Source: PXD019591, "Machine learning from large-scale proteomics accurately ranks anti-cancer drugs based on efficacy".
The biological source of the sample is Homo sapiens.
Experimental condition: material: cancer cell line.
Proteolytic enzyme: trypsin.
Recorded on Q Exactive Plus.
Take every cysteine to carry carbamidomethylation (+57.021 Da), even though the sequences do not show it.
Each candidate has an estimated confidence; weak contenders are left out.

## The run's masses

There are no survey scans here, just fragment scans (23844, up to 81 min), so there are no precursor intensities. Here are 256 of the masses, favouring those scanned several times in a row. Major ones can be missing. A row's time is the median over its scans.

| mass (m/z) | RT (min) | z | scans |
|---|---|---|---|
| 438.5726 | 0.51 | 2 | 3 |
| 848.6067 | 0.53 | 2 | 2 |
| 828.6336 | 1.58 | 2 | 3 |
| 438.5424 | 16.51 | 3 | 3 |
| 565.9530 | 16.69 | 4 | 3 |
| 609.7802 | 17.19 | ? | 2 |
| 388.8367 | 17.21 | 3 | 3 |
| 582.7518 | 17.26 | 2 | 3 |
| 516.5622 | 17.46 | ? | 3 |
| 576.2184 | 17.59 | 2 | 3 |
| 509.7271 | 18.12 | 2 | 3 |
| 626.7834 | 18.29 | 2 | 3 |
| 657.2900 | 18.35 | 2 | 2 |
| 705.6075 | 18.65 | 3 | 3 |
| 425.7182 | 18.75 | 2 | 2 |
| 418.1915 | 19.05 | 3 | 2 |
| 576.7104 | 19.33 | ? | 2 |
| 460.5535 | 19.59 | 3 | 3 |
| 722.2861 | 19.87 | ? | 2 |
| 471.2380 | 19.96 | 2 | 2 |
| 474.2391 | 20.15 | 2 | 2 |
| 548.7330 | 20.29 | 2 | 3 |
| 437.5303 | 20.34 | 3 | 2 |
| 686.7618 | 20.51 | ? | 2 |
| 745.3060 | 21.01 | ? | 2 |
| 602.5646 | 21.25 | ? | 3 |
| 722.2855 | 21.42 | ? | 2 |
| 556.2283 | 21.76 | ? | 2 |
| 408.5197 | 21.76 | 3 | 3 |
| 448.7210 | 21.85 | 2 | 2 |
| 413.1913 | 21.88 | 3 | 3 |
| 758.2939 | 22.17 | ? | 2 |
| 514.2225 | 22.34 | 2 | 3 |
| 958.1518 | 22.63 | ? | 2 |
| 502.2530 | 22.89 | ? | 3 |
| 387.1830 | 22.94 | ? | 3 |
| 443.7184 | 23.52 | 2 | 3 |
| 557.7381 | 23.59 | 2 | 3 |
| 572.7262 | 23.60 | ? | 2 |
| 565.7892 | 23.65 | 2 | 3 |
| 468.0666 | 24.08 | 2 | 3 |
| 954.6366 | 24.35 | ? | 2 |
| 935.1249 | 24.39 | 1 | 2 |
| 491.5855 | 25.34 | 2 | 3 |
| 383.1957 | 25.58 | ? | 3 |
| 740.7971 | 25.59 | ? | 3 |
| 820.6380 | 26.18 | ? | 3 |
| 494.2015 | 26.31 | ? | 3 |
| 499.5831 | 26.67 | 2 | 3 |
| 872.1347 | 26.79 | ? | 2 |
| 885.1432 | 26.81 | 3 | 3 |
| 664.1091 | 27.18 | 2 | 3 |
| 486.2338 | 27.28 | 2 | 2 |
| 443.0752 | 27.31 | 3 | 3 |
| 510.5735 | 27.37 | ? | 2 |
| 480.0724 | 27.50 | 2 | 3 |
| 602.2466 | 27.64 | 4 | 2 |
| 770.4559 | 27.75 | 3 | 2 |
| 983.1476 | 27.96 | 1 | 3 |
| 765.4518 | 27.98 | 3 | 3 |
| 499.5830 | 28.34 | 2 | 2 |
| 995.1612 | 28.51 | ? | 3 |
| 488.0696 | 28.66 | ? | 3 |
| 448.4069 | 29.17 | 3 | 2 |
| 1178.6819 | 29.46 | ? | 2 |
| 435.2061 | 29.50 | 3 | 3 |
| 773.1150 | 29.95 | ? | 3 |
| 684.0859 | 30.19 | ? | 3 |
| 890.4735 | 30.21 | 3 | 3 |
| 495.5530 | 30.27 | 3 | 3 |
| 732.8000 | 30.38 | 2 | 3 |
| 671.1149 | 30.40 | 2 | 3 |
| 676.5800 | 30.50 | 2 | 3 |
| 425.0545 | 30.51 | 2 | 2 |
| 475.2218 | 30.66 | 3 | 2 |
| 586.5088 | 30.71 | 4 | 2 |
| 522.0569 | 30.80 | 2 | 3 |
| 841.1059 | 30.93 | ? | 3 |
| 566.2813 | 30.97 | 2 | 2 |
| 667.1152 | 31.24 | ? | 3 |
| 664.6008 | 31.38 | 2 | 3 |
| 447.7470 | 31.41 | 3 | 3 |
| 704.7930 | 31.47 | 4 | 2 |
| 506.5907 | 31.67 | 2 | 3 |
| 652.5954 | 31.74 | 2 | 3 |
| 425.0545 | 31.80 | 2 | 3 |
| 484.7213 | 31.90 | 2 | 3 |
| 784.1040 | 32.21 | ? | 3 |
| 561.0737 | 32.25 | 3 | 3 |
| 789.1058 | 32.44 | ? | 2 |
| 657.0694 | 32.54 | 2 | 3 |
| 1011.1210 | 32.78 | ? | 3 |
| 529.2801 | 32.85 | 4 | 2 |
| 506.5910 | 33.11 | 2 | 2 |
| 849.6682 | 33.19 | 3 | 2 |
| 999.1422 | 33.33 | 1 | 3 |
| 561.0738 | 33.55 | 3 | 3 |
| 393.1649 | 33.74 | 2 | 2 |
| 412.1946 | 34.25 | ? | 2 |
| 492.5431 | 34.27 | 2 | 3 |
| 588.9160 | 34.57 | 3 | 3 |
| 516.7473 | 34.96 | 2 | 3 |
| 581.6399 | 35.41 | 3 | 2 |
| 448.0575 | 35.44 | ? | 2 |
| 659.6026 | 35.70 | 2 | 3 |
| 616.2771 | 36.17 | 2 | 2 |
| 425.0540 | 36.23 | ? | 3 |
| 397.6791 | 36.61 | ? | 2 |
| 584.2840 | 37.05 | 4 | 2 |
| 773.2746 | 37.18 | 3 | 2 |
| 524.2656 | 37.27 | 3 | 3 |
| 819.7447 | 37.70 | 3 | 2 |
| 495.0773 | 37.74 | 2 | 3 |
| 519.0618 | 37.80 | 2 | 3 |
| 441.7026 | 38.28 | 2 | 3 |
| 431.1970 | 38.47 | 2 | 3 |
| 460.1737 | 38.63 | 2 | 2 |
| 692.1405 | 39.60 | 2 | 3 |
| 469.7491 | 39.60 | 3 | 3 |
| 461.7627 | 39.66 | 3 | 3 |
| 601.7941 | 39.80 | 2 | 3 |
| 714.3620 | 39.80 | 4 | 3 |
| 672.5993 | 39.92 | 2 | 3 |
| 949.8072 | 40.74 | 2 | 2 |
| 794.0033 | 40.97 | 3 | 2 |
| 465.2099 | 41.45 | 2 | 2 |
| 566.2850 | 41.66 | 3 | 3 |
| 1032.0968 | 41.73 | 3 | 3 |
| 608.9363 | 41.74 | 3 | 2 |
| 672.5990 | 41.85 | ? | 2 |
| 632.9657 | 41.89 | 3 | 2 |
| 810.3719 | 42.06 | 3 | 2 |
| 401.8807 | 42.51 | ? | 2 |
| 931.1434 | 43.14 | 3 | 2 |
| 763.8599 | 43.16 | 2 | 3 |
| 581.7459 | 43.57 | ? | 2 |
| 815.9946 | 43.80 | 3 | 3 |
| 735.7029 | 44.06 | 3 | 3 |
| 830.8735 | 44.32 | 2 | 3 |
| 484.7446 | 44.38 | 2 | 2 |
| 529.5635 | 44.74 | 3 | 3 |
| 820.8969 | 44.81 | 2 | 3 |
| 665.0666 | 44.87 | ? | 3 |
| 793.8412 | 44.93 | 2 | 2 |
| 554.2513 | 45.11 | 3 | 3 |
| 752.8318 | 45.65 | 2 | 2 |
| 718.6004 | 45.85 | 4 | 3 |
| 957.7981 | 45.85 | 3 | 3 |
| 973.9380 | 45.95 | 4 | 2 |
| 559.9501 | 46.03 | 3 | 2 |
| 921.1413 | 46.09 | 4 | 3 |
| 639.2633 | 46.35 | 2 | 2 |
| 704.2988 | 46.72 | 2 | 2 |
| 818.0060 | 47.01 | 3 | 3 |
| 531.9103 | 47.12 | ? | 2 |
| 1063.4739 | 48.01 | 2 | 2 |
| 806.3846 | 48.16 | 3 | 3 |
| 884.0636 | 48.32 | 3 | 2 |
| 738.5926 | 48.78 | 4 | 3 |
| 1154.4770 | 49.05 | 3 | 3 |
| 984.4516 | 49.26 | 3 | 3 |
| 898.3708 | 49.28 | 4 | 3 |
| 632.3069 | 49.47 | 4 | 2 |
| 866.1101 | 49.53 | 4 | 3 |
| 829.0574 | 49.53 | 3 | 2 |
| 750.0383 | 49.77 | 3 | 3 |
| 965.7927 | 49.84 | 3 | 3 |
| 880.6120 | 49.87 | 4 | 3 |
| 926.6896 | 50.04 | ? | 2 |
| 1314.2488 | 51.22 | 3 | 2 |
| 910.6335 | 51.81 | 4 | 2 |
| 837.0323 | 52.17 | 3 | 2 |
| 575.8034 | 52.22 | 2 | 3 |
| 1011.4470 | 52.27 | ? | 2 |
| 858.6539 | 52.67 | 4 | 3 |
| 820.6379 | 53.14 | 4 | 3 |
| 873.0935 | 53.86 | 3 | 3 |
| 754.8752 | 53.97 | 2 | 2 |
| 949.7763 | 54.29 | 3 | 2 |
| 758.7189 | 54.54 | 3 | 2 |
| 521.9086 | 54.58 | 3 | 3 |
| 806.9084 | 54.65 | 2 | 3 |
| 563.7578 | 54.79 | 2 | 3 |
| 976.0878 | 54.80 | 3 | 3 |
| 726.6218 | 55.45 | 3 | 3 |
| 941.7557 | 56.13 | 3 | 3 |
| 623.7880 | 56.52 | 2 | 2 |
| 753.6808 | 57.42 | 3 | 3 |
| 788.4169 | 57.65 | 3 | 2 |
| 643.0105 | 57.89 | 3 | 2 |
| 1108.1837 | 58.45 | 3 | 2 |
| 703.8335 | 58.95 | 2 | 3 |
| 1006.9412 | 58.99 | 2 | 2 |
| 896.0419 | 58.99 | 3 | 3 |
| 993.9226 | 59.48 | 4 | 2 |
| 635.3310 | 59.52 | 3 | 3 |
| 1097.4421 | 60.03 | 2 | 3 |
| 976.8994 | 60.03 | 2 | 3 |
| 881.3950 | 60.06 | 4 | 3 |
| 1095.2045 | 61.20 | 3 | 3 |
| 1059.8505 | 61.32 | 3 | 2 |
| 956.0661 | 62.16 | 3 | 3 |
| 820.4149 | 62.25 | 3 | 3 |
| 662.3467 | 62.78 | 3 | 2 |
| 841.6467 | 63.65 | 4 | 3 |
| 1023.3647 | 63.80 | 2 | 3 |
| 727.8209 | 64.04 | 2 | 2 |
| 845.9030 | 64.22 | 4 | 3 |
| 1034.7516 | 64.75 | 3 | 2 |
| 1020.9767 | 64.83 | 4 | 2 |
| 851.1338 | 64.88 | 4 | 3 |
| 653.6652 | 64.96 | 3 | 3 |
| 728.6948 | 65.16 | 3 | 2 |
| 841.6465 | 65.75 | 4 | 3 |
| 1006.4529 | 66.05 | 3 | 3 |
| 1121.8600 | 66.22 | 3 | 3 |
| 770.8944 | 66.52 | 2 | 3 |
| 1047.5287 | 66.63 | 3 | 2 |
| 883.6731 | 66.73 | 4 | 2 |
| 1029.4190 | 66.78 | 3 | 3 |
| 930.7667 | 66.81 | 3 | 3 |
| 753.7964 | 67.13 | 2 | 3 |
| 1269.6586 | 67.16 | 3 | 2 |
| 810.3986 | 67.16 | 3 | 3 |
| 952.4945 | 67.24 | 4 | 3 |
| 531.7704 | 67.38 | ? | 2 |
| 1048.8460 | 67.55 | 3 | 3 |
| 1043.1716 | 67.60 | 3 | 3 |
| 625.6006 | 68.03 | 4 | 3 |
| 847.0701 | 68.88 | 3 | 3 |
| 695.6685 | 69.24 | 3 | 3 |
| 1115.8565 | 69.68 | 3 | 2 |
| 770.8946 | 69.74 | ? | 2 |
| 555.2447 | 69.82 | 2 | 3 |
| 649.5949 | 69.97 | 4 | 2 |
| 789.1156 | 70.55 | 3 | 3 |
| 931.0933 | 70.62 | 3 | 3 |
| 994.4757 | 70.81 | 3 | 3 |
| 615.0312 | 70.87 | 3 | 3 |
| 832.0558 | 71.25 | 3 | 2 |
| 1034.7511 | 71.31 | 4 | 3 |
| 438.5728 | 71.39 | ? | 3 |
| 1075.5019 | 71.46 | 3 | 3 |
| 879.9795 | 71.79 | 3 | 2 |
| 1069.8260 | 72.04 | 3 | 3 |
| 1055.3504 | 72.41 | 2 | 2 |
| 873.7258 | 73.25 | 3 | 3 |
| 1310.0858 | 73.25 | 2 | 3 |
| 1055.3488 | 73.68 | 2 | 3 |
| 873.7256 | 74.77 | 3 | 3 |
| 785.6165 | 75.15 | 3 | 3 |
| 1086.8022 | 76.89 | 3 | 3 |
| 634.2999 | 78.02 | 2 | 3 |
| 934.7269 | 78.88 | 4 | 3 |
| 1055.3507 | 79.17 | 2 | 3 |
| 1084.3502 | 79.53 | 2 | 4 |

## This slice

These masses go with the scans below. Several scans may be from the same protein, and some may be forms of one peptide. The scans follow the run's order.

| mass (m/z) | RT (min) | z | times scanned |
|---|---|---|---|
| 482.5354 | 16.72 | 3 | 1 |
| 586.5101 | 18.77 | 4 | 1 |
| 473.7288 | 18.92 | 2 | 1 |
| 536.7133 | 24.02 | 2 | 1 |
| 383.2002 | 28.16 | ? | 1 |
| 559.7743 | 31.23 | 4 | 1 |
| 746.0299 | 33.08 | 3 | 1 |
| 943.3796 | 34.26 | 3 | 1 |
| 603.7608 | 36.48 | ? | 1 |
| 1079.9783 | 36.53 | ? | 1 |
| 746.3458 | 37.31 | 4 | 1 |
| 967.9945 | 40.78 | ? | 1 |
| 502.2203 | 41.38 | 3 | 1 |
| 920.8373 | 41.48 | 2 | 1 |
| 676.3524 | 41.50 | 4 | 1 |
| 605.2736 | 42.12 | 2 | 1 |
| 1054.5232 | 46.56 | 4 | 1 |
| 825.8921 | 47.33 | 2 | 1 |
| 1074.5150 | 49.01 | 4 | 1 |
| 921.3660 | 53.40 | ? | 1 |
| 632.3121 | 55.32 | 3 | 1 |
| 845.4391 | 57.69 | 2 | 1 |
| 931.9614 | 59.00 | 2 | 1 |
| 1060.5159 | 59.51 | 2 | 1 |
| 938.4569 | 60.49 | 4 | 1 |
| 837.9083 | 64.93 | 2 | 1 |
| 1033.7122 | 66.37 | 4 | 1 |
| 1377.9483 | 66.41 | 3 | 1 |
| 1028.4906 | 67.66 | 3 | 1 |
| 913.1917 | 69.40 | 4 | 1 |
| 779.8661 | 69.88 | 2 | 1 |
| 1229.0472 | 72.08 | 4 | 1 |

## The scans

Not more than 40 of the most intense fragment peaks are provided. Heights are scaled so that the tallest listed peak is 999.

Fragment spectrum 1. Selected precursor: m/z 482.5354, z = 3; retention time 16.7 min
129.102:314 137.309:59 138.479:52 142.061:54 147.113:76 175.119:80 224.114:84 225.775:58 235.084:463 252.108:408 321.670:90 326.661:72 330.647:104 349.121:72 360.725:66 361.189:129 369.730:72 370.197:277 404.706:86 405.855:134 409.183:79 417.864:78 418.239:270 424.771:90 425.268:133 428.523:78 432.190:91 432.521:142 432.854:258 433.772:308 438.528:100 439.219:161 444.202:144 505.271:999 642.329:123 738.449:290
Sequences that fit:
* NHNSSS[+79.9663]PHSGVSR - 90%
From: Mitogen-activated protein kinase kinase kinase 3 (MAP3K3, Q99759)
Peak annotations: [(175.12, "y1"), (418.24, "y4"), (505.27, "y5"), (642.33, "y6"), (321.67, "y6²⁺"), (370.20, "y7²⁺"), (252.11, "b2"), (361.19, "y7-H2O²⁺"), (404.71, "y8-H3PO4²⁺"), (235.08, "b2-NH3"), (349.12, "b3-NH3"), (224.11, "a2")]

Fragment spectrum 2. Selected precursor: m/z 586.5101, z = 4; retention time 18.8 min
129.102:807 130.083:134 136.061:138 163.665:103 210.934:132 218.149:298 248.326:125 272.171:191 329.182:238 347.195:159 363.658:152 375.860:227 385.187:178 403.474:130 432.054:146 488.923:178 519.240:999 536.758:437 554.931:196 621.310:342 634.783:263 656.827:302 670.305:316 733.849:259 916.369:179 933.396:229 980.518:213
Sequences that fit:
* KSSSKDS[+79.9663]RPSQAAGDNQGDEAK - 20%
* KSSS[+79.9663]KDSRPSQAAGDNQGDEAK - 20%
* KSS[+79.9663]SKDSRPSQAAGDNQGDEAK - 20%
* KS[+79.9663]SSKDSRPSQAAGDNQGDEAK - 15%
Localization is not certain.
From: Thyroid hormone receptor-associated protein 3 (THRAP3, Q9Y2W1), if the peptide is right
Peak annotations under the best match: [(218.15, "y2"), (347.20, "y3"), (519.24, "y5"), (933.40, "y9"), (634.78, "b11²⁺"), (670.31, "b12²⁺"), (129.10, "y1-H2O"), (329.18, "y3-H2O"), (916.37, "y9-NH3"), (621.31, "b12-H3PO4²⁺"), (656.83, "b13-H3PO4²⁺")]

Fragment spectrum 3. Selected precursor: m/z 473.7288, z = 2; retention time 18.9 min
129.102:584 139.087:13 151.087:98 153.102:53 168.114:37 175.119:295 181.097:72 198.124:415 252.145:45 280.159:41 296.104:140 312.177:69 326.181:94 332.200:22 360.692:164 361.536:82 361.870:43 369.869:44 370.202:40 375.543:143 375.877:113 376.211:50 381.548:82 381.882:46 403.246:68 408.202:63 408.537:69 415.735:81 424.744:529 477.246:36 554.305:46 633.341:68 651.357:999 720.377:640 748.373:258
Sequences that fit:
* KS[+79.9663]PEIHR - 99%
From: Thyroid hormone receptor-associated protein 3 (THRAP3, Q9Y2W1) (or a close relative)
Peak annotations: [(175.12, "y1"), (312.18, "y2"), (554.31, "y4"), (651.36, "y5"), (326.18, "y5²⁺"), (296.10, "b2"), (633.34, "y5-H2O"), (720.38, "y6-H3PO4"), (360.69, "y6-H3PO4²⁺"), (198.12, "b2-H3PO4"), (424.74, "precursor-H3PO4²⁺"), (477.25, "internal PEIH")]

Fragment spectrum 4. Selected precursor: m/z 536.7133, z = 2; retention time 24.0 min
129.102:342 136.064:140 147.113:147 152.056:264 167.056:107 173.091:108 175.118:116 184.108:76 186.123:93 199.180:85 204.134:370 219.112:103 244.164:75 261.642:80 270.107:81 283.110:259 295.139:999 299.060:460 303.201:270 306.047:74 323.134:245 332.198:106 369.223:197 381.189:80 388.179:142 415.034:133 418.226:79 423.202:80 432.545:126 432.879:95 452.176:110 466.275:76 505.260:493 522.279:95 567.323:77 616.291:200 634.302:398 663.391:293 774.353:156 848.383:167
Sequences that fit:
* EAS[+79.9663]AESDVGK - 99%
From: Protein ITPRID2 (ITPRID2, P28290)
Peak annotations: [(147.11, "y1"), (204.13, "y2"), (303.20, "y3"), (418.23, "y4"), (505.26, "y5"), (634.30, "y6"), (129.10, "y1-H2O"), (186.12, "y2-H2O"), (616.29, "y6-H2O"), (423.20, "y9-H3PO4²⁺"), (270.11, "b3-H3PO4"), (173.09, "a2")]

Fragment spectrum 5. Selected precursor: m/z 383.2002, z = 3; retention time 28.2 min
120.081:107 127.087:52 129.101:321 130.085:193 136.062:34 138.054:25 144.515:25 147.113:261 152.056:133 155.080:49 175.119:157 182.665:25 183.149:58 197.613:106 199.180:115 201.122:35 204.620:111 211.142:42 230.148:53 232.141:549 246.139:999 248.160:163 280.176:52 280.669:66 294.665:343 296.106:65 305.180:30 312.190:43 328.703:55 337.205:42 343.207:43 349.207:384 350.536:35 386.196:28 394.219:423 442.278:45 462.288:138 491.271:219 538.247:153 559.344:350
Sequences that fit:
* GPRT[+79.9663]PPITTK - 99%
From: Zinc finger CCCH domain-containing protein 13 (ZC3H13, Q5T200)
Peak annotations: [(147.11, "y1"), (248.16, "y2"), (349.21, "y3"), (462.29, "y4"), (559.34, "y5"), (280.18, "y5²⁺"), (328.70, "y6²⁺"), (155.08, "b2"), (129.10, "y1-H2O"), (130.09, "y1-NH3"), (230.15, "y2-H2O"), (394.22, "b4-H3PO4"), (197.61, "b4-H3PO4²⁺"), (491.27, "b5-H3PO4"), (246.14, "b5-H3PO4²⁺"), (294.67, "b6-H3PO4²⁺"), (127.09, "a2"), (350.54, "precursor-H3PO4³⁺"), (183.15, "internal PI-CO"), (211.14, "internal PI"), (312.19, "internal PIT")]

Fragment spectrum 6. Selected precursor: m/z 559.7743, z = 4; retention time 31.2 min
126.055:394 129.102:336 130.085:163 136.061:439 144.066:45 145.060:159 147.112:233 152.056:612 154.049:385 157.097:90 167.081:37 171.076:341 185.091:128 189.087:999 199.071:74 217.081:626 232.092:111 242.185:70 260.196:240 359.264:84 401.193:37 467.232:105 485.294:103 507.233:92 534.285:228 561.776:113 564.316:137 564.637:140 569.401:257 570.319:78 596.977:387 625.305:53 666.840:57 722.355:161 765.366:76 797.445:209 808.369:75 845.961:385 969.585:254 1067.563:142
Sequences that fit:
* SESGSPSAGGHSKPPHS[+79.9663]PLVLK - 90%
From: Myc proto-oncogene protein (MYC, P01106)
Peak annotations: [(147.11, "y1"), (260.20, "y2"), (359.26, "y3"), (569.40, "y5"), (1067.56, "y9"), (534.29, "y9²⁺"), (596.98, "y17³⁺"), (217.08, "b2"), (129.10, "y1-H2O"), (130.09, "y1-NH3"), (242.19, "y2-H2O"), (969.59, "y9-H3PO4"), (485.29, "y9-H3PO4²⁺"), (797.45, "y16-H3PO4²⁺"), (199.07, "b2-H2O"), (189.09, "a2"), (145.06, "internal SG"), (157.10, "internal SP-CO"), (167.08, "internal SP-H2O"), (185.09, "internal SP"), (232.09, "internal SGS"), (507.23, "internal PSAGGH")]

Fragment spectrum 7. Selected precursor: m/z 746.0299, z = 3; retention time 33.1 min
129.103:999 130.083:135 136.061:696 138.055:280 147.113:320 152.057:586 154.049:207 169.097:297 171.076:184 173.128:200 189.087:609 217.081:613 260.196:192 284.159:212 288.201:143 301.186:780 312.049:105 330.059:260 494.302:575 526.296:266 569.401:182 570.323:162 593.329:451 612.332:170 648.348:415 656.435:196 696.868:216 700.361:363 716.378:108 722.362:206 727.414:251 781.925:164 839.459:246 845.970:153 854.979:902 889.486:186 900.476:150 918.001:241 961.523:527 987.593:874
The same neutral mass as scan 6, at another charge, but 2 min later. A modification may sit on another residue here, which would move the fragments between the two sites. Recurring here: that scan's b2, y1, y2 and y5.
Sequences that fit:
* SESGS[+79.9663]PSAGGHSKPPHSPLVLK - 75%
* SESGSPS[+79.9663]AGGHSKPPHSPLVLK - 10%
Localization is not certain.
From: Myc proto-oncogene protein (MYC, P01106)
Peak annotations under the best match: [(147.11, "y1"), (260.20, "y2"), (569.40, "y5"), (656.44, "y6"), (987.59, "y9"), (494.30, "y9²⁺"), (727.41, "y14²⁺"), (854.98, "y17²⁺"), (217.08, "b2"), (129.10, "y1-H2O"), (845.97, "y17-H2O²⁺"), (889.49, "y18-H3PO4²⁺"), (918.00, "y19-H3PO4²⁺"), (961.52, "y20-H3PO4²⁺"), (189.09, "a2")]

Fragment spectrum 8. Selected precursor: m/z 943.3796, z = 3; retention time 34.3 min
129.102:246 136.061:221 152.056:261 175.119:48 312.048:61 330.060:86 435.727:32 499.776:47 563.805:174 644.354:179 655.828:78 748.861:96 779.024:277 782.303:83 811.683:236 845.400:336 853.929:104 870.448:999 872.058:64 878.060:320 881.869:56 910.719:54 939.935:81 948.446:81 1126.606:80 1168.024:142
Sequences that fit:
* KAPS[+79.9663]ASDS[+79.9663]DSKADS[+79.9663]DGAKPEPVAMAR - 15%
* KAPS[+79.9663]AS[+79.9663]DSDSKADS[+79.9663]DGAKPEPVAMAR - 15%
* KAPSAS[+79.9663]DS[+79.9663]DSKADS[+79.9663]DGAKPEPVAMAR - 15%
* KAPSAS[+79.9663]DSDS[+79.9663]KADS[+79.9663]DGAKPEPVAMAR - 15%
Localization is not certain.
From: Hepatoma-derived growth factor-related protein 2 (HDGFL2, Q7Z4V5), if the peptide is right
Peak annotations under the best match: [(175.12, "y1"), (644.35, "y6"), (870.45, "y8"), (435.73, "y8²⁺"), (499.78, "y9²⁺"), (1126.61, "y11"), (563.81, "y11²⁺"), (655.83, "y13-H3PO4²⁺"), (748.86, "y15-H3PO4²⁺"), (910.72, "precursor-H3PO4³⁺")]

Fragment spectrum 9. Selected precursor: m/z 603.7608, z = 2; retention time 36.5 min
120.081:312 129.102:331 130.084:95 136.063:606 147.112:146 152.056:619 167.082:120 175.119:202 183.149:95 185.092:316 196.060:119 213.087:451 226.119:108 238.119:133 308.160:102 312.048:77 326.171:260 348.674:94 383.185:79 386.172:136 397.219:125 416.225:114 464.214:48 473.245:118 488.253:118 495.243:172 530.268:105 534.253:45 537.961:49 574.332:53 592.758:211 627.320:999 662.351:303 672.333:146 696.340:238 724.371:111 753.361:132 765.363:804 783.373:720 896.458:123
Sequences that fit:
* DPLSS[+79.9663]PGGPGSR - 99%
From: Echinoderm microtubule-associated protein-like 3 (EML3, Q32P44)
Peak annotations: [(175.12, "y1"), (416.23, "y4"), (473.25, "y5"), (530.27, "y6"), (627.32, "y7"), (213.09, "b2"), (326.17, "b3"), (696.34, "y8-H3PO4"), (348.67, "y8-H3PO4²⁺"), (783.37, "y9-H3PO4"), (896.46, "y10-H3PO4"), (308.16, "b3-H2O"), (185.09, "a2")]

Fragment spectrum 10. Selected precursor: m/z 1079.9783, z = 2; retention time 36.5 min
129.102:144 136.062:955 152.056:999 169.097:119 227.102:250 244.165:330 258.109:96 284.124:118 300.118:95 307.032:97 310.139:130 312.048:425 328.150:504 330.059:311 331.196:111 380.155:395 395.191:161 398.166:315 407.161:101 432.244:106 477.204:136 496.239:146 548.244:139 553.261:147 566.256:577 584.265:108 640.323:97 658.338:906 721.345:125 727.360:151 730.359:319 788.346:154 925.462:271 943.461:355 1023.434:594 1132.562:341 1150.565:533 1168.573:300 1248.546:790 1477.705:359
Sequences that fit:
* EGAASPAPETPQPTS[+79.9663]PETSPK - 90%
From: Coiled-coil domain-containing protein 9 (CCDC9, Q9Y3X0)
Peak annotations: [(244.17, "y2"), (331.20, "y3"), (432.24, "y4"), (658.34, "y6"), (1023.43, "y9"), (1248.55, "y11"), (788.35, "y14²⁺"), (258.11, "b3"), (584.27, "b7"), (129.10, "y1-H2O"), (640.32, "y6-H2O"), (727.36, "y7-H3PO4"), (925.46, "y9-H3PO4"), (1150.57, "y11-H3PO4"), (1477.71, "y14-H3PO4"), (398.17, "b5-H2O"), (566.26, "b7-H2O"), (169.10, "internal PA"), (227.10, "internal PE"), (310.14, "internal PET-H2O"), (328.15, "internal PET"), (395.19, "internal PAPE"), (496.24, "internal PAPET"), (553.26, "internal PETPQ")]

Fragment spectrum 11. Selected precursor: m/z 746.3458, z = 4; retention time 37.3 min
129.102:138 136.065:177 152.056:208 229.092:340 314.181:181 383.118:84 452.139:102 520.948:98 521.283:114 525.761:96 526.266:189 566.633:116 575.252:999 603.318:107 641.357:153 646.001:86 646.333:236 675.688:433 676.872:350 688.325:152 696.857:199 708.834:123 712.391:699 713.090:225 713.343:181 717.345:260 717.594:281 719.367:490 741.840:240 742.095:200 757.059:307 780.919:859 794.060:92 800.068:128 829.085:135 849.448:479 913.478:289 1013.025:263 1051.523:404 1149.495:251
Sequences that fit:
* QS[+79.9663]SDSELMAQQHHAASAGLASAAGPARPR - 30%
* QSSDS[+79.9663]ELMAQQHHAASAGLASAAGPARPR - 30%
* QSS[+79.9663]DSELMAQQHHAASAGLASAAGPARPR - 30%
Localization is not certain.
From: SH3 and multiple ankyrin repeat domains protein 3 (SHANK3, Q9BYB0)
Peak annotations under the best match: [(641.36, "y14²⁺"), (676.87, "y15²⁺"), (712.39, "y16²⁺"), (780.92, "y17²⁺"), (520.95, "y17³⁺"), (849.45, "y18²⁺"), (566.63, "y18³⁺"), (913.48, "y19²⁺"), (1013.03, "y21²⁺"), (675.69, "y21³⁺"), (719.37, "y22³⁺"), (757.06, "y23³⁺"), (800.07, "y24³⁺"), (829.09, "y25³⁺"), (741.84, "precursor-H2O⁴⁺"), (742.10, "precursor-NH3⁴⁺"), (521.28, "y17³⁺ isotope")]

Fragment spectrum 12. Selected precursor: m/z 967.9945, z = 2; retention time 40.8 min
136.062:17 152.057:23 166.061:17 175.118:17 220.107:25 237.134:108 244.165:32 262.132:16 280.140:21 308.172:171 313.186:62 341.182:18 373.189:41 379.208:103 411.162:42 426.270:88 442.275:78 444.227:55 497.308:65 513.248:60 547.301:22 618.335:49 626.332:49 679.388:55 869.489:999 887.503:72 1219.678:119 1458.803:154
Sequences that fit:
* VHAAPAAPSATALPAS[+79.9663]PVAR - 85%
From: SH2 domain-containing protein 3C (SH2D3C, Q8N5H7)
Peak annotations: [(175.12, "y1"), (442.28, "y4"), (237.13, "b2"), (308.17, "b3"), (379.21, "b4"), (547.30, "b6"), (618.34, "b7"), (679.39, "y7-H3PO4"), (1219.68, "y13-H3PO4"), (1458.80, "y16-H3PO4"), (280.14, "internal HAA")]

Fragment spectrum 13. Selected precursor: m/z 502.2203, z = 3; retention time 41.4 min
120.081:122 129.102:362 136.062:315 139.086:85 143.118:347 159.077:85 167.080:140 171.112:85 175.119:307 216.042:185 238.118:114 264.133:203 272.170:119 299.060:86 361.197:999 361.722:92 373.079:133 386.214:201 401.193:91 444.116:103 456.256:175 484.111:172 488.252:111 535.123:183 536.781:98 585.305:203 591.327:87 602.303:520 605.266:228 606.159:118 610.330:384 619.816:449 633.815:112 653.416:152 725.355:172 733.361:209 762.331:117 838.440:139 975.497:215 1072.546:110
Sequences that fit:
* S[+79.9663]QYEALKEDWR - 55%
* SQY[+79.9663]EALKEDWR - 35%
Localization is not certain.
From: TRAF3-interacting JNK-activating modulator (TRAF3IP3, Q9Y228)
Peak annotations under the best match: [(175.12, "y1"), (361.20, "y2"), (605.27, "y4"), (733.36, "y5")]

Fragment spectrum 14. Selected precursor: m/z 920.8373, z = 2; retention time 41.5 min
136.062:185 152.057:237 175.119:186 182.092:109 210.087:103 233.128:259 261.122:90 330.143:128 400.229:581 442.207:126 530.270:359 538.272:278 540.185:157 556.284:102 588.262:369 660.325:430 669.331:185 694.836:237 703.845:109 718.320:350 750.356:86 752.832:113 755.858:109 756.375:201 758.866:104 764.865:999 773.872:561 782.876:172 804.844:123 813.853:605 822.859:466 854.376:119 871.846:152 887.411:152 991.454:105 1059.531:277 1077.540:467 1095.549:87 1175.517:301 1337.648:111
Sequences that fit:
* S[+79.9663]AS[+79.9663]PYPSHSLSS[+79.9663]PQR - 80%
* S[+79.9663]AS[+79.9663]PYPSHSLS[+79.9663]SPQR - 10%
* S[+79.9663]AS[+79.9663]PYPSHS[+79.9663]LSSPQR - 5%
Localization is not certain.
From: Zinc finger CCCH domain-containing protein 13 (ZC3H13, Q5T200)
Peak annotations under the best match: [(175.12, "y1"), (400.23, "y3"), (854.38, "y7"), (1175.52, "y10"), (588.26, "y10²⁺"), (718.32, "y12²⁺"), (556.28, "y5-H3PO4"), (1077.54, "y10-H3PO4"), (1337.65, "y12-H3PO4"), (669.33, "y12-H3PO4²⁺"), (752.83, "y13-H3PO4²⁺"), (871.85, "precursor-H3PO4²⁺")]

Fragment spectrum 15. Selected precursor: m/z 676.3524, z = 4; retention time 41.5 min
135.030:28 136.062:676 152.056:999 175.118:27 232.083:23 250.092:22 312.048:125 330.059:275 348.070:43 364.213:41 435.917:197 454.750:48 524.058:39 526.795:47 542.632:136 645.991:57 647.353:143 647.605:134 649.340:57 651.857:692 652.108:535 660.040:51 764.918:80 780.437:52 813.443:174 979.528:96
Sequences that fit:
* EAGRPGVLQAPPGS[+79.9663]PRPLDRPEGLR - 90%
From: Trinucleotide repeat-containing gene 18 protein (TNRC18, O15417)
Peak annotations: [(175.12, "y1"), (364.21, "y6²⁺"), (526.80, "y9²⁺"), (435.92, "y11³⁺"), (780.44, "b8"), (454.75, "b9²⁺"), (979.53, "b10"), (764.92, "y14-H3PO4²⁺"), (813.44, "y15-H3PO4²⁺"), (649.34, "b7-H2O"), (651.86, "precursor-H3PO4⁴⁺"), (652.11, "precursor-H3PO4⁴⁺ isotope")]

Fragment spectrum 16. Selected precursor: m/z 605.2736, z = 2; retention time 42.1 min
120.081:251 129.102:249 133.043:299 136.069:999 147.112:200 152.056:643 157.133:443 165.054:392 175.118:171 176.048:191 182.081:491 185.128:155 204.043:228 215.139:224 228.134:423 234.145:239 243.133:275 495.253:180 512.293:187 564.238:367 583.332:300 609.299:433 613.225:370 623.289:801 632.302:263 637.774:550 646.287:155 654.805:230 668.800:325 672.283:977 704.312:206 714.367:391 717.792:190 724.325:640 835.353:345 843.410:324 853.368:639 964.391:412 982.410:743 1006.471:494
Sequences that fit:
* INEY[+79.9663]GQIHR - 90%
From: Matrilin-3 (MATN3, O15232)
Peak annotations: [(175.12, "y1"), (853.37, "y6"), (982.41, "y7"), (228.13, "b2"), (964.39, "y7-H2O")]

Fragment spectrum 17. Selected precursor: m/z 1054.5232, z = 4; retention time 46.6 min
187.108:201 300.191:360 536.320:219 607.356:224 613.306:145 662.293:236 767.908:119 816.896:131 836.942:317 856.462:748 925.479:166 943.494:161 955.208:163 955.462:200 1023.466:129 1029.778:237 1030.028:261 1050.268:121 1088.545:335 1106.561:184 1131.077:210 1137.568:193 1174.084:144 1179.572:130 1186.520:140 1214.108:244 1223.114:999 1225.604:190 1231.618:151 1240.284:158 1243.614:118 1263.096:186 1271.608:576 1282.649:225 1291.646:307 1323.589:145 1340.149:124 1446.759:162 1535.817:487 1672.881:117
Sequences that fit:
* SVLVHAGSQGQSSALLHPSPTNQQASPVIHYS[+79.9663]PTNQQLR - 90%
From: Nuclear factor of activated T-cells, cytoplasmic 2 (NFATC2, Q13469)
Peak annotations: [(856.46, "y7"), (1023.47, "y8"), (1186.52, "y9"), (1323.59, "y10"), (662.29, "y10²⁺"), (816.90, "y13²⁺"), (187.11, "b2"), (300.19, "b3"), (536.32, "b5"), (607.36, "b6"), (1535.82, "b16"), (1672.88, "b17"), (836.94, "b17²⁺"), (1446.76, "b29²⁺"), (925.48, "y8-H3PO4"), (1088.55, "y9-H3PO4"), (1225.60, "y10-H3PO4"), (613.31, "y10-H3PO4²⁺"), (767.91, "y13-H3PO4²⁺"), (1131.08, "y20-H3PO4²⁺"), (1223.11, "y22-H3PO4²⁺"), (1263.10, "y22-H2O²⁺"), (1291.65, "b14-H2O"), (1030.03, "precursor-H3PO4⁴⁺"), (1050.27, "precursor-NH3⁴⁺")]

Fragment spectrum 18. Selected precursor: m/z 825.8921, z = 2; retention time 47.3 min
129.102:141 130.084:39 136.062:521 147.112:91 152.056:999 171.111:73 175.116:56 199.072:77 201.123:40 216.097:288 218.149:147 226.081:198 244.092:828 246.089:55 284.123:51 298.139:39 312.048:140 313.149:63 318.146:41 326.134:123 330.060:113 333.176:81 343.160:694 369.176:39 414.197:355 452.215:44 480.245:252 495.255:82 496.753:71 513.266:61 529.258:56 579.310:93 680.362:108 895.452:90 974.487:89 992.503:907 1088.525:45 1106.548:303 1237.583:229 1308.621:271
Sequences that fit: unassigned

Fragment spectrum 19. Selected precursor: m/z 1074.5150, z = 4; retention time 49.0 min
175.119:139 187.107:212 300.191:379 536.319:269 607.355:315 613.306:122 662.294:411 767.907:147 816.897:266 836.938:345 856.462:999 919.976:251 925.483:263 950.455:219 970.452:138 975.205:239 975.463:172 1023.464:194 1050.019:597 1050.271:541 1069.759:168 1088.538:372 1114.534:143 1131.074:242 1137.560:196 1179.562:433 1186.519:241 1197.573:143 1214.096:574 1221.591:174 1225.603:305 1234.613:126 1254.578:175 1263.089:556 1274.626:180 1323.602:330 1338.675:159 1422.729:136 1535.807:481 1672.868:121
Against scan 17, this peptide measures about 79.97 Da heavier. The peaks in common include that scan's b16, b17, b17²⁺, y7, y8, y9, y10²⁺ and y13²⁺.
Sequences that fit:
* SVLVHAGSQGQSSALLHPS[+79.9663]PTNQQASPVIHYS[+79.9663]PTNQQLR - 85%
From: Nuclear factor of activated T-cells, cytoplasmic 2 (NFATC2, Q13469)
Peak annotations: [(175.12, "y1"), (856.46, "y7"), (1023.46, "y8"), (1186.52, "y9"), (662.29, "y10²⁺"), (816.90, "y13²⁺"), (187.11, "b2"), (300.19, "b3"), (536.32, "b5"), (607.36, "b6"), (1422.73, "b15"), (1535.81, "b16"), (1672.87, "b17"), (836.94, "b17²⁺"), (925.48, "y8-H3PO4"), (1088.54, "y9-H3PO4"), (1225.60, "y10-H3PO4"), (613.31, "y10-H3PO4²⁺"), (1338.68, "y11-H3PO4"), (767.91, "y13-H3PO4²⁺"), (1131.07, "y20-H3PO4²⁺"), (1263.09, "y22-H3PO4²⁺"), (1221.59, "b13-NH3"), (919.98, "b19-H3PO4²⁺"), (1050.02, "precursor-H3PO4⁴⁺"), (1050.27, "precursor-H3PO4⁴⁺ isotope")]

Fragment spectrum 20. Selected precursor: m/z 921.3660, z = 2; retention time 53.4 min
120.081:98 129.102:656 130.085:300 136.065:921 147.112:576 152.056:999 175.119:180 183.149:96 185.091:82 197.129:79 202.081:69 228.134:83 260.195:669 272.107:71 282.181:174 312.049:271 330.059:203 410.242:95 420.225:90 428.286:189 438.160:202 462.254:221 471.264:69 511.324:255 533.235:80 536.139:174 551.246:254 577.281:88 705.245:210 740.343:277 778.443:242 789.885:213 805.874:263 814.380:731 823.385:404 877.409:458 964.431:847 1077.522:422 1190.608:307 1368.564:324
Sequences that fit:
* S[+79.9663]SS[+79.9663]TELLSHYDSDIK - 30%
* S[+79.9663]S[+79.9663]STELLSHYDSDIK - 30%
* S[+79.9663]SST[+79.9663]ELLSHYDSDIK - 15%
* SS[+79.9663]S[+79.9663]TELLSHYDSDIK - 10%
Localization is not certain.
From: Rho GTPase-activating protein 15 (ARHGAP15, Q53QZ3)
Peak annotations under the best match: [(147.11, "y1"), (260.20, "y2"), (462.25, "y4"), (577.28, "y5"), (740.34, "y6"), (877.41, "y7"), (964.43, "y8"), (1077.52, "y9"), (1190.61, "y10"), (129.10, "y1-H2O"), (130.09, "y1-NH3")]

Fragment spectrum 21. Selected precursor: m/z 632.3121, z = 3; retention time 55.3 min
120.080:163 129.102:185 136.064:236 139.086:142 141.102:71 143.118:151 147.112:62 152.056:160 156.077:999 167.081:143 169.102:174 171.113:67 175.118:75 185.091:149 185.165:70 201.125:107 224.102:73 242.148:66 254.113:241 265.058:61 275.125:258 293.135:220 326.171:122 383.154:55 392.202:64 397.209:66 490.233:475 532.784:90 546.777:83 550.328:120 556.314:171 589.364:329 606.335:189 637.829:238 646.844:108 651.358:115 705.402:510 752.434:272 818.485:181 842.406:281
Sequences that fit:
* S[+79.9663]PSELFAQHIVTIVHH - 85%
* SPS[+79.9663]ELFAQHIVTIVHH - 15%
Localization is not certain.
From: Thyroid hormone receptor-associated protein 3 (THRAP3, Q9Y2W1)
Peak annotations under the best match: [(156.08, "y1"), (293.14, "y2"), (392.20, "y3"), (606.34, "y5"), (705.40, "y6"), (818.49, "y7"), (651.36, "y11²⁺"), (265.06, "b2"), (275.13, "y2-H2O"), (167.08, "b2-H3PO4"), (254.11, "b3-H3PO4"), (383.15, "b4-H3PO4"), (842.41, "b8-H3PO4"), (490.23, "b9-H3PO4²⁺"), (546.78, "b10-H3PO4²⁺"), (185.09, "internal PS"), (201.13, "internal VT"), (120.08, "imm. F")]

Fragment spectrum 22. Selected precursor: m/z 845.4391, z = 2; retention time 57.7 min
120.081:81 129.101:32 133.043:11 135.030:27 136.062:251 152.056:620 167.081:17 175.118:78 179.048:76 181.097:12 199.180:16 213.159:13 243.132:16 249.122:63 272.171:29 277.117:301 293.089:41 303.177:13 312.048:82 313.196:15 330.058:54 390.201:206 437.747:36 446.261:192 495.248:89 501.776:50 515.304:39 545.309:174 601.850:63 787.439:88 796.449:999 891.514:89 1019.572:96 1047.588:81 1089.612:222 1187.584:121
Sequences that fit:
* FELLPTPPLS[+79.9663]PSRR - 85%
From: Myc proto-oncogene protein (MYC, P01106)
Peak annotations: [(175.12, "y1"), (515.30, "y4"), (495.25, "y8²⁺"), (1187.58, "y10"), (277.12, "b2"), (390.20, "b3"), (891.51, "y8-H3PO4"), (446.26, "y8-H3PO4²⁺"), (1089.61, "y10-H3PO4"), (545.31, "y10-H3PO4²⁺"), (601.85, "y11-H3PO4²⁺"), (249.12, "a2"), (796.45, "precursor-H3PO4²⁺"), (243.13, "internal EL"), (120.08, "imm. F")]

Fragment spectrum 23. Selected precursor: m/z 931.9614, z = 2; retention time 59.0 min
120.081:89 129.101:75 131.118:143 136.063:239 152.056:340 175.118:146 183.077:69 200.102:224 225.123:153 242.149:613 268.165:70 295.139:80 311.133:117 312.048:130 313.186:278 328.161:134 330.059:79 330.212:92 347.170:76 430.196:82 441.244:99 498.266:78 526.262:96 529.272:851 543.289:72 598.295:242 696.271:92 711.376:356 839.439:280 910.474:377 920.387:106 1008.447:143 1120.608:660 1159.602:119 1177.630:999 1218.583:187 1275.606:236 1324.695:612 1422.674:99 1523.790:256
Sequences that fit:
* IQAQFGPLAQLS[+79.9663]PQER - 99%
From: Signal transducer and activator of transcription 5B (STAT5B, P51692)
Peak annotations: [(175.12, "y1"), (529.27, "y4"), (696.27, "y5"), (1008.45, "y8"), (1218.58, "y10"), (1275.61, "y11"), (1422.67, "y12"), (242.15, "b2"), (313.19, "b3"), (441.24, "b4"), (598.30, "y5-H3PO4"), (711.38, "y6-H3PO4"), (839.44, "y7-H3PO4"), (920.39, "y7-NH3"), (910.47, "y8-H3PO4"), (1120.61, "y10-H3PO4"), (1177.63, "y11-H3PO4"), (1324.70, "y12-H3PO4"), (1523.79, "y14-H3PO4"), (225.12, "b2-NH3"), (200.10, "internal QA"), (268.17, "internal GPL"), (328.16, "internal QAQ"), (347.17, "internal AQF"), (120.08, "imm. F")]

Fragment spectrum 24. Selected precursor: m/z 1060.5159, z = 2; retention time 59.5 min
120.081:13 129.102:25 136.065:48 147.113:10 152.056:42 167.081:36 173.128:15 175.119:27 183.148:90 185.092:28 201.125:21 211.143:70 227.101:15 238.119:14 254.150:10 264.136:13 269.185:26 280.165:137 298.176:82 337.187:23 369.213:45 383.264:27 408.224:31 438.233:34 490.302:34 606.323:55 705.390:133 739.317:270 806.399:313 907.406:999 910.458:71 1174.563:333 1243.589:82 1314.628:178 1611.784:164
Sequences that fit:
* VTPLPSLAS[+79.9663]PAVPAPGYCSR - 90%
From: Holliday junction recognition protein (HJURP, Q8NCD3)
Peak annotations: [(175.12, "y1"), (739.32, "y6"), (907.41, "y8"), (1174.56, "y11"), (201.13, "b2"), (298.18, "b3"), (1243.59, "y12-H3PO4"), (1314.63, "y13-H3PO4"), (1611.78, "y16-H3PO4"), (806.40, "y16-H3PO4²⁺"), (280.17, "b3-H2O"), (490.30, "b5-H2O"), (173.13, "a2"), (167.08, "internal PS-H2O"), (183.15, "internal PL-CO"), (185.09, "internal PS"), (211.14, "internal PL"), (369.21, "internal PSLA")]

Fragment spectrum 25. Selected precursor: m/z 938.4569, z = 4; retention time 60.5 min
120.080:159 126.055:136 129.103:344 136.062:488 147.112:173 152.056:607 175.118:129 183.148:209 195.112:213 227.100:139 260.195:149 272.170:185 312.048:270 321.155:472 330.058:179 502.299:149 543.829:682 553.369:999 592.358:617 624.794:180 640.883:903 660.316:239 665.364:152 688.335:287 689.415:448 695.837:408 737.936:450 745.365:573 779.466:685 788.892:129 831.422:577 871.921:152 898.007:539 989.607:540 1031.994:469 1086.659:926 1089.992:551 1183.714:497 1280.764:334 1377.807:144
Sequences that fit:
* KPSKYPLCSADAAVSTT[+79.9663]PPGS[+79.9663]PPPPPPLPEPPVLK at M+1 - 25%
* KPSKYPLCSADAAVS[+79.9663]TTPPGS[+79.9663]PPPPPPLPEPPVLK at M+1 - 15%
* KPSKYPLCS[+79.9663]ADAAVSTTPPGS[+79.9663]PPPPPPLPEPPVLK at M+1 - 5%
* KPSKY[+79.9663]PLCSADAAVSTTPPGS[+79.9663]PPPPPPLPEPPVLK at M+1 - 5%
Localization is not certain.
From: Death-inducer obliterator 1 (DIDO1, Q9BTC0), if the peptide is right
Peak annotations under the best match: [(147.11, "y1"), (260.20, "y2"), (553.37, "y5"), (779.47, "y7"), (989.61, "y9"), (1086.66, "y10"), (543.83, "y10²⁺"), (1183.71, "y11"), (592.36, "y11²⁺"), (1280.76, "y12"), (640.88, "y12²⁺"), (1377.81, "y13"), (689.42, "y13²⁺"), (737.94, "y14²⁺"), (272.17, "b7³⁺"), (129.10, "y1-H2O"), (898.01, "y18-H3PO4²⁺"), (195.11, "internal PP"), (502.30, "internal KYPL")]

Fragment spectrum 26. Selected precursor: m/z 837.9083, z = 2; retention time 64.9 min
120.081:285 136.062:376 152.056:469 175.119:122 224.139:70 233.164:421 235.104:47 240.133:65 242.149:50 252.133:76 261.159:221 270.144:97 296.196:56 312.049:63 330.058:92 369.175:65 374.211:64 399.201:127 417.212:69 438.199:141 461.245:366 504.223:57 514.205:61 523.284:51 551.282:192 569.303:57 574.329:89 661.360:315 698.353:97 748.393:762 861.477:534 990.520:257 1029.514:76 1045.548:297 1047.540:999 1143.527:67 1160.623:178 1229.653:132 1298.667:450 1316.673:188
Sequences that fit:
* LFSS[+79.9663]LGELSSISAQR - 85%
* LFS[+79.9663]SLGELSSISAQR - 15%
Localization is not certain.
From: SH3 and multiple ankyrin repeat domains protein 3 (SHANK3, Q9BYB0)
Peak annotations under the best match: [(175.12, "y1"), (374.21, "y3"), (461.25, "y4"), (574.33, "y5"), (661.36, "y6"), (748.39, "y7"), (861.48, "y8"), (990.52, "y9"), (1047.54, "y10"), (1160.62, "y11"), (261.16, "b2"), (1229.65, "y12-H3PO4"), (1316.67, "y13-H3PO4"), (417.21, "b4-H3PO4"), (233.16, "a2"), (120.08, "imm. F")]

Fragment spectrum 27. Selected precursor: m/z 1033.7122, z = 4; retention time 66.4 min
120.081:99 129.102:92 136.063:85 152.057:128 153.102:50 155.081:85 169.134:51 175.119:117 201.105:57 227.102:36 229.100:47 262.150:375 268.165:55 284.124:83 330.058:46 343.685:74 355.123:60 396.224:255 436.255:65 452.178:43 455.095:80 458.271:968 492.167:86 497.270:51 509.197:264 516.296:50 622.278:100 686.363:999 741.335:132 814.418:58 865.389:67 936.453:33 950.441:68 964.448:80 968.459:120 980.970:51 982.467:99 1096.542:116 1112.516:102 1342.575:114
Sequences that fit:
* [-17.0265]-QNEPGLQTEDVQKPPLQMDNSVFLDDDS[+79.9663]NQPMPVSR - 85%
From: UPF0688 protein C1orf174 (C1orf174, Q8IYL3)
Peak annotations: [(175.12, "y1"), (262.15, "y2"), (458.27, "y4"), (686.36, "y6"), (343.69, "y6²⁺"), (814.42, "y7"), (355.12, "b3"), (452.18, "b4"), (509.20, "b5"), (622.28, "b6"), (1112.52, "y10-H3PO4"), (1342.58, "y12-H3PO4"), (492.17, "b5-NH3"), (155.08, "internal PG"), (201.11, "internal PM-CO"), (227.10, "internal EP"), (229.10, "internal PM"), (268.17, "internal PGL"), (284.12, "internal EPG"), (396.22, "internal PGLQ"), (436.26, "internal PPLQ"), (497.27, "internal PGLQT"), (120.08, "imm. F")]

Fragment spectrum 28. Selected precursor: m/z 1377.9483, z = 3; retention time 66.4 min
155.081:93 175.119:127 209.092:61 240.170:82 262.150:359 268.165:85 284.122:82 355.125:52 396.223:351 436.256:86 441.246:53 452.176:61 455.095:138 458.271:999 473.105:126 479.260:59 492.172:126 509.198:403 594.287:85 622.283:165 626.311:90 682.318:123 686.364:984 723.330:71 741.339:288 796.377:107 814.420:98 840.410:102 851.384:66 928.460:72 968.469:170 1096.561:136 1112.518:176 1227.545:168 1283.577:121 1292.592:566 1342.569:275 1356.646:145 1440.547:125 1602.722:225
The same neutral mass as scan 27, in a different charge state and at about the same time. Recurring here: scan 27's b4, b5, b6, y1, y2, y4, y6 and y7.
Sequences that fit:
* [-17.0265]-QNEPGLQTEDVQKPPLQMDNSVFLDDDS[+79.9663]NQPMPVSR - 90%
From: UPF0688 protein C1orf174 (C1orf174, Q8IYL3)
Peak annotations: [(175.12, "y1"), (262.15, "y2"), (458.27, "y4"), (686.36, "y6"), (814.42, "y7"), (928.46, "y8"), (1440.55, "y12"), (355.13, "b3"), (452.18, "b4"), (509.20, "b5"), (622.28, "b6"), (851.38, "b8"), (441.25, "y4-NH3"), (1112.52, "y10-H3PO4"), (1227.55, "y11-H3PO4"), (1342.57, "y12-H3PO4"), (1602.72, "y14-H3PO4"), (1292.59, "y23-H3PO4²⁺"), (1356.65, "y24-H3PO4²⁺"), (492.17, "b5-NH3"), (594.29, "a6"), (155.08, "internal PG"), (268.17, "internal PGL"), (284.12, "internal EPG"), (396.22, "internal PGLQ"), (436.26, "internal PPLQ"), (626.31, "internal PGLQTE"), (682.32, "internal PPLQMD")]

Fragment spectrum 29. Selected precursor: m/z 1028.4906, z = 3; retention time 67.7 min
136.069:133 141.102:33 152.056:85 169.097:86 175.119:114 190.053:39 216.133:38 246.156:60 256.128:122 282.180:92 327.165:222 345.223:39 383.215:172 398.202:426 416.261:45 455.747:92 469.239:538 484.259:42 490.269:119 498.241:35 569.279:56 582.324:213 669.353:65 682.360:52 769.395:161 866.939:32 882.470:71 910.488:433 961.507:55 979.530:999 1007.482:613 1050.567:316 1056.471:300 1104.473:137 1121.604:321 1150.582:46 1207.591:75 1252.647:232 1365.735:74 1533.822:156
Sequences that fit:
* SKSLS[+79.9663]PSLLGY[+79.9663]QQPALMAAPLSLADAHR at M+1 - 40%
* SKS[+79.9663]LSPSLLGY[+79.9663]QQPALMAAPLSLADAHR at M+1 - 10%
* SKSLS[+79.9663]PS[+79.9663]LLGYQQPALMAAPLSLADAHR at M+1 - 10%
* SKSLSPS[+79.9663]LLGY[+79.9663]QQPALMAAPLSLADAHR at M+1 - 10%
Localization is not certain.
From: Nuclear factor of activated T-cells, cytoplasmic 2 (NFATC2, Q13469), if the peptide is right
Peak annotations under the best match: [(175.12, "y1"), (383.22, "y3"), (498.24, "y4"), (569.28, "y5"), (682.36, "y6"), (769.40, "y7"), (882.47, "y8"), (979.53, "y9"), (490.27, "y9²⁺"), (1050.57, "y10"), (1121.60, "y11"), (1252.65, "y12"), (1365.74, "y13"), (1533.82, "y15"), (216.13, "b2"), (582.32, "b6-H3PO4"), (669.35, "b7-H3PO4"), (866.94, "b16-H3PO4²⁺"), (141.10, "internal PA-CO"), (169.10, "internal PA"), (282.18, "internal PAL"), (484.26, "internal PALMA")]

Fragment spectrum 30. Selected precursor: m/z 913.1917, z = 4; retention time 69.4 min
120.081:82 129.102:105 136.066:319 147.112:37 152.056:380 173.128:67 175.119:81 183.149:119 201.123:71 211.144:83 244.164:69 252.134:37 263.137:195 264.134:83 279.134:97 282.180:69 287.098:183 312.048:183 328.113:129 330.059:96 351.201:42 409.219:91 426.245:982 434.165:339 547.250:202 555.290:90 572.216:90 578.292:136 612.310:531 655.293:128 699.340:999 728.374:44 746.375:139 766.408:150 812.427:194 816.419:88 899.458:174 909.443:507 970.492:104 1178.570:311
Sequences that fit:
* VAS[+79.9663]PPSGPAYPDDVLDYGLKPYSPLASLSGEPPGR - 65%
* VASPPS[+79.9663]GPAYPDDVLDYGLKPYSPLASLSGEPPGR - 20%
Localization is not certain.
From: Nuclear factor of activated T-cells, cytoplasmic 2 (NFATC2, Q13469)
Peak annotations under the best match: [(175.12, "y1"), (426.25, "y4"), (555.29, "y5"), (612.31, "y6"), (699.34, "y7"), (812.43, "y8"), (899.46, "y9"), (970.49, "y10"), (409.22, "y4-NH3"), (578.29, "b7-H3PO4"), (746.38, "b9-H3PO4"), (909.44, "b10-H3PO4"), (173.13, "internal SL-CO"), (183.15, "internal PL-CO"), (201.12, "internal SL"), (211.14, "internal PL"), (252.13, "internal PPG"), (282.18, "internal PLA"), (328.11, "internal PDD"), (655.29, "internal PDDVLD")]

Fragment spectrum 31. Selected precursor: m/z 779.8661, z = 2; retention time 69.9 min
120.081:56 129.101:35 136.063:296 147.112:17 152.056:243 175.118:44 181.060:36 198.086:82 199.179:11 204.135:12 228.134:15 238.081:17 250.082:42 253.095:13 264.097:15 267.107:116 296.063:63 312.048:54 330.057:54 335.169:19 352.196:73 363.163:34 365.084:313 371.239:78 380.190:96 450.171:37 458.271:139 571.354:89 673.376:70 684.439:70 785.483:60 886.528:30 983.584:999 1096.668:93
Sequences that fit:
* S[+79.9663]QS[+79.9663]LPTTLLSPVR - 99%
From: Protein ITPRID2 (ITPRID2, P28290)
Peak annotations: [(175.12, "y1"), (371.24, "y3"), (458.27, "y4"), (571.35, "y5"), (684.44, "y6"), (785.48, "y7"), (886.53, "y8"), (983.58, "y9"), (1096.67, "y10"), (296.06, "b2"), (198.09, "b2-H3PO4"), (365.08, "b3-H3PO4")]

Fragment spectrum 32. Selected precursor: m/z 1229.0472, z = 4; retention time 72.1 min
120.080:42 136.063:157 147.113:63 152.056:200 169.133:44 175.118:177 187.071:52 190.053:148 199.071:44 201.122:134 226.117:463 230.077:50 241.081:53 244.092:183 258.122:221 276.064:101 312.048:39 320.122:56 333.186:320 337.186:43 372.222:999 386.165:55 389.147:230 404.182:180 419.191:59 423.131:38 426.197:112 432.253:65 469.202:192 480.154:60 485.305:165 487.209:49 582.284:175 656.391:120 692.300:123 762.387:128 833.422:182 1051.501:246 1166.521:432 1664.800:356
Sequences that fit: no reliable match

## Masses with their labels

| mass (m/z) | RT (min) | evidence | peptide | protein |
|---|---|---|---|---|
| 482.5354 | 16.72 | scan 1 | NHNSSS[+79.9663]PHSGVSR | MAP3K3 |
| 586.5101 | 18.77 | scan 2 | KSSSKDS[+79.9663]RPSQAAGDNQGDEAK (only a guess) | THRAP3, if the peptide is right |
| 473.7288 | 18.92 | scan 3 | KS[+79.9663]PEIHR | THRAP3 (or a close relative) |
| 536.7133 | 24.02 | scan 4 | EAS[+79.9663]AESDVGK | ITPRID2 |
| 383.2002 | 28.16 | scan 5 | GPRT[+79.9663]PPITTK | ZC3H13 |
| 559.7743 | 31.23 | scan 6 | SESGSPSAGGHSKPPHS[+79.9663]PLVLK | MYC |
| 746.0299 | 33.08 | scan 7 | SESGS[+79.9663]PSAGGHSKPPHSPLVLK (site uncertain) | MYC |
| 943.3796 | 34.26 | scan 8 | KAPS[+79.9663]ASDS[+79.9663]DSKADS[+79.9663]DGAKPEPVAMAR (only a guess) | HDGFL2, if the peptide is right |
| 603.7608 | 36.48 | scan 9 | DPLSS[+79.9663]PGGPGSR | EML3 |
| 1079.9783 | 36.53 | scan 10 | EGAASPAPETPQPTS[+79.9663]PETSPK | CCDC9 |
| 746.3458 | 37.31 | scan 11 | QS[+79.9663]SDSELMAQQHHAASAGLASAAGPARPR (site uncertain) | SHANK3 |
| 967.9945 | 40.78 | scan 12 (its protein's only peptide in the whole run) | VHAAPAAPSATALPAS[+79.9663]PVAR | SH2D3C (rests on one peptide) |
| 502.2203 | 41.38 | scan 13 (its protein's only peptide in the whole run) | S[+79.9663]QYEALKEDWR (site uncertain) | TRAF3IP3 (rests on one peptide) |
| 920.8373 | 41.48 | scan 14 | S[+79.9663]AS[+79.9663]PYPSHSLSS[+79.9663]PQR (site uncertain) | ZC3H13 |
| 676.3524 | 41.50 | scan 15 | EAGRPGVLQAPPGS[+79.9663]PRPLDRPEGLR | TNRC18 |
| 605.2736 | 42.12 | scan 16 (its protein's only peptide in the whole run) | INEY[+79.9663]GQIHR | MATN3 (rests on one peptide) |
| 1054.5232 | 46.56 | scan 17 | SVLVHAGSQGQSSALLHPSPTNQQASPVIHYS[+79.9663]PTNQQLR | NFATC2 |
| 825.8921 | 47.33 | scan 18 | not assigned | - |
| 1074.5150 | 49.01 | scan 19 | SVLVHAGSQGQSSALLHPS[+79.9663]PTNQQASPVIHYS[+79.9663]PTNQQLR | NFATC2 |
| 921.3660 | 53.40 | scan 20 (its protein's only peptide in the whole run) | S[+79.9663]SS[+79.9663]TELLSHYDSDIK (site uncertain) | ARHGAP15 (rests on one peptide) |
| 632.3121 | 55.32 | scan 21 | S[+79.9663]PSELFAQHIVTIVHH (site uncertain) | THRAP3 |
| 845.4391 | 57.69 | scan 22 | FELLPTPPLS[+79.9663]PSRR | MYC |
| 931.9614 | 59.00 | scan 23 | IQAQFGPLAQLS[+79.9663]PQER | STAT5B |
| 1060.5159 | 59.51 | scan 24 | VTPLPSLAS[+79.9663]PAVPAPGYCSR | HJURP |
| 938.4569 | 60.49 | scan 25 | KPSKYPLCSADAAVSTT[+79.9663]PPGS[+79.9663]PPPPPPLPEPPVLK at M+1 (only a guess) | DIDO1, if the peptide is right |
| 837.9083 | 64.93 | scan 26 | LFSS[+79.9663]LGELSSISAQR (site uncertain) | SHANK3 |
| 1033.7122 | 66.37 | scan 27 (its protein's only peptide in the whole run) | [-17.0265]-QNEPGLQTEDVQKPPLQMDNSVFLDDDS[+79.9663]NQPMPVSR | C1orf174 (rests on one peptide) |
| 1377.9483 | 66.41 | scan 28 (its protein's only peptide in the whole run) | [-17.0265]-QNEPGLQTEDVQKPPLQMDNSVFLDDDS[+79.9663]NQPMPVSR | C1orf174 (rests on one peptide) |
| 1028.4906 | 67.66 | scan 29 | SKSLS[+79.9663]PSLLGY[+79.9663]QQPALMAAPLSLADAHR at M+1 (only a guess) | NFATC2, if the peptide is right |
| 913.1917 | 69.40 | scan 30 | VAS[+79.9663]PPSGPAYPDDVLDYGLKPYSPLASLSGEPPGR (site uncertain) | NFATC2 |
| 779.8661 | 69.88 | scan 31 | S[+79.9663]QS[+79.9663]LPTTLLSPVR | ITPRID2 |
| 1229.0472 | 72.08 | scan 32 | not assigned | - |

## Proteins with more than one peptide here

- Scans 3 and 21: 2 peptides of Thyroid hormone receptor-associated protein 3 (THRAP3, Q9Y2W1). These scans cover residues 622-637 and 671-677 of its 955 residues. 1 of the peptides could also come from a close relative. Scan 2 may belong here too.
- Scans 4 and 31: 2 peptides of Protein ITPRID2 (ITPRID2, P28290). These scans cover residues 639-648 and 737-749 of its 1259 residues.
- Scans 5 and 14: 2 peptides of Zinc finger CCCH domain-containing protein 13 (ZC3H13, Q5T200). These scans cover residues 370-384 and 1030-1039 of its 1668 residues.
- Scans 6, 7 and 22: 2 peptides of Myc proto-oncogene protein (MYC, P01106). These scans cover residues 68-81 and 292-313 of its 454 residues.
- Scans 11 and 26: 2 peptides of SH3 and multiple ankyrin repeat domains protein 3 (SHANK3, Q9BYB0). These scans cover residues 1511-1539 and 1611-1625 of its 1806 residues.
- Scans 17, 19 and 30: 2 peptides of Nuclear factor of activated T-cells, cytoplasmic 2 (NFATC2, Q13469). These scans cover residues 51-85 and 783-821 of its 925 residues. Scan 29 may belong here too.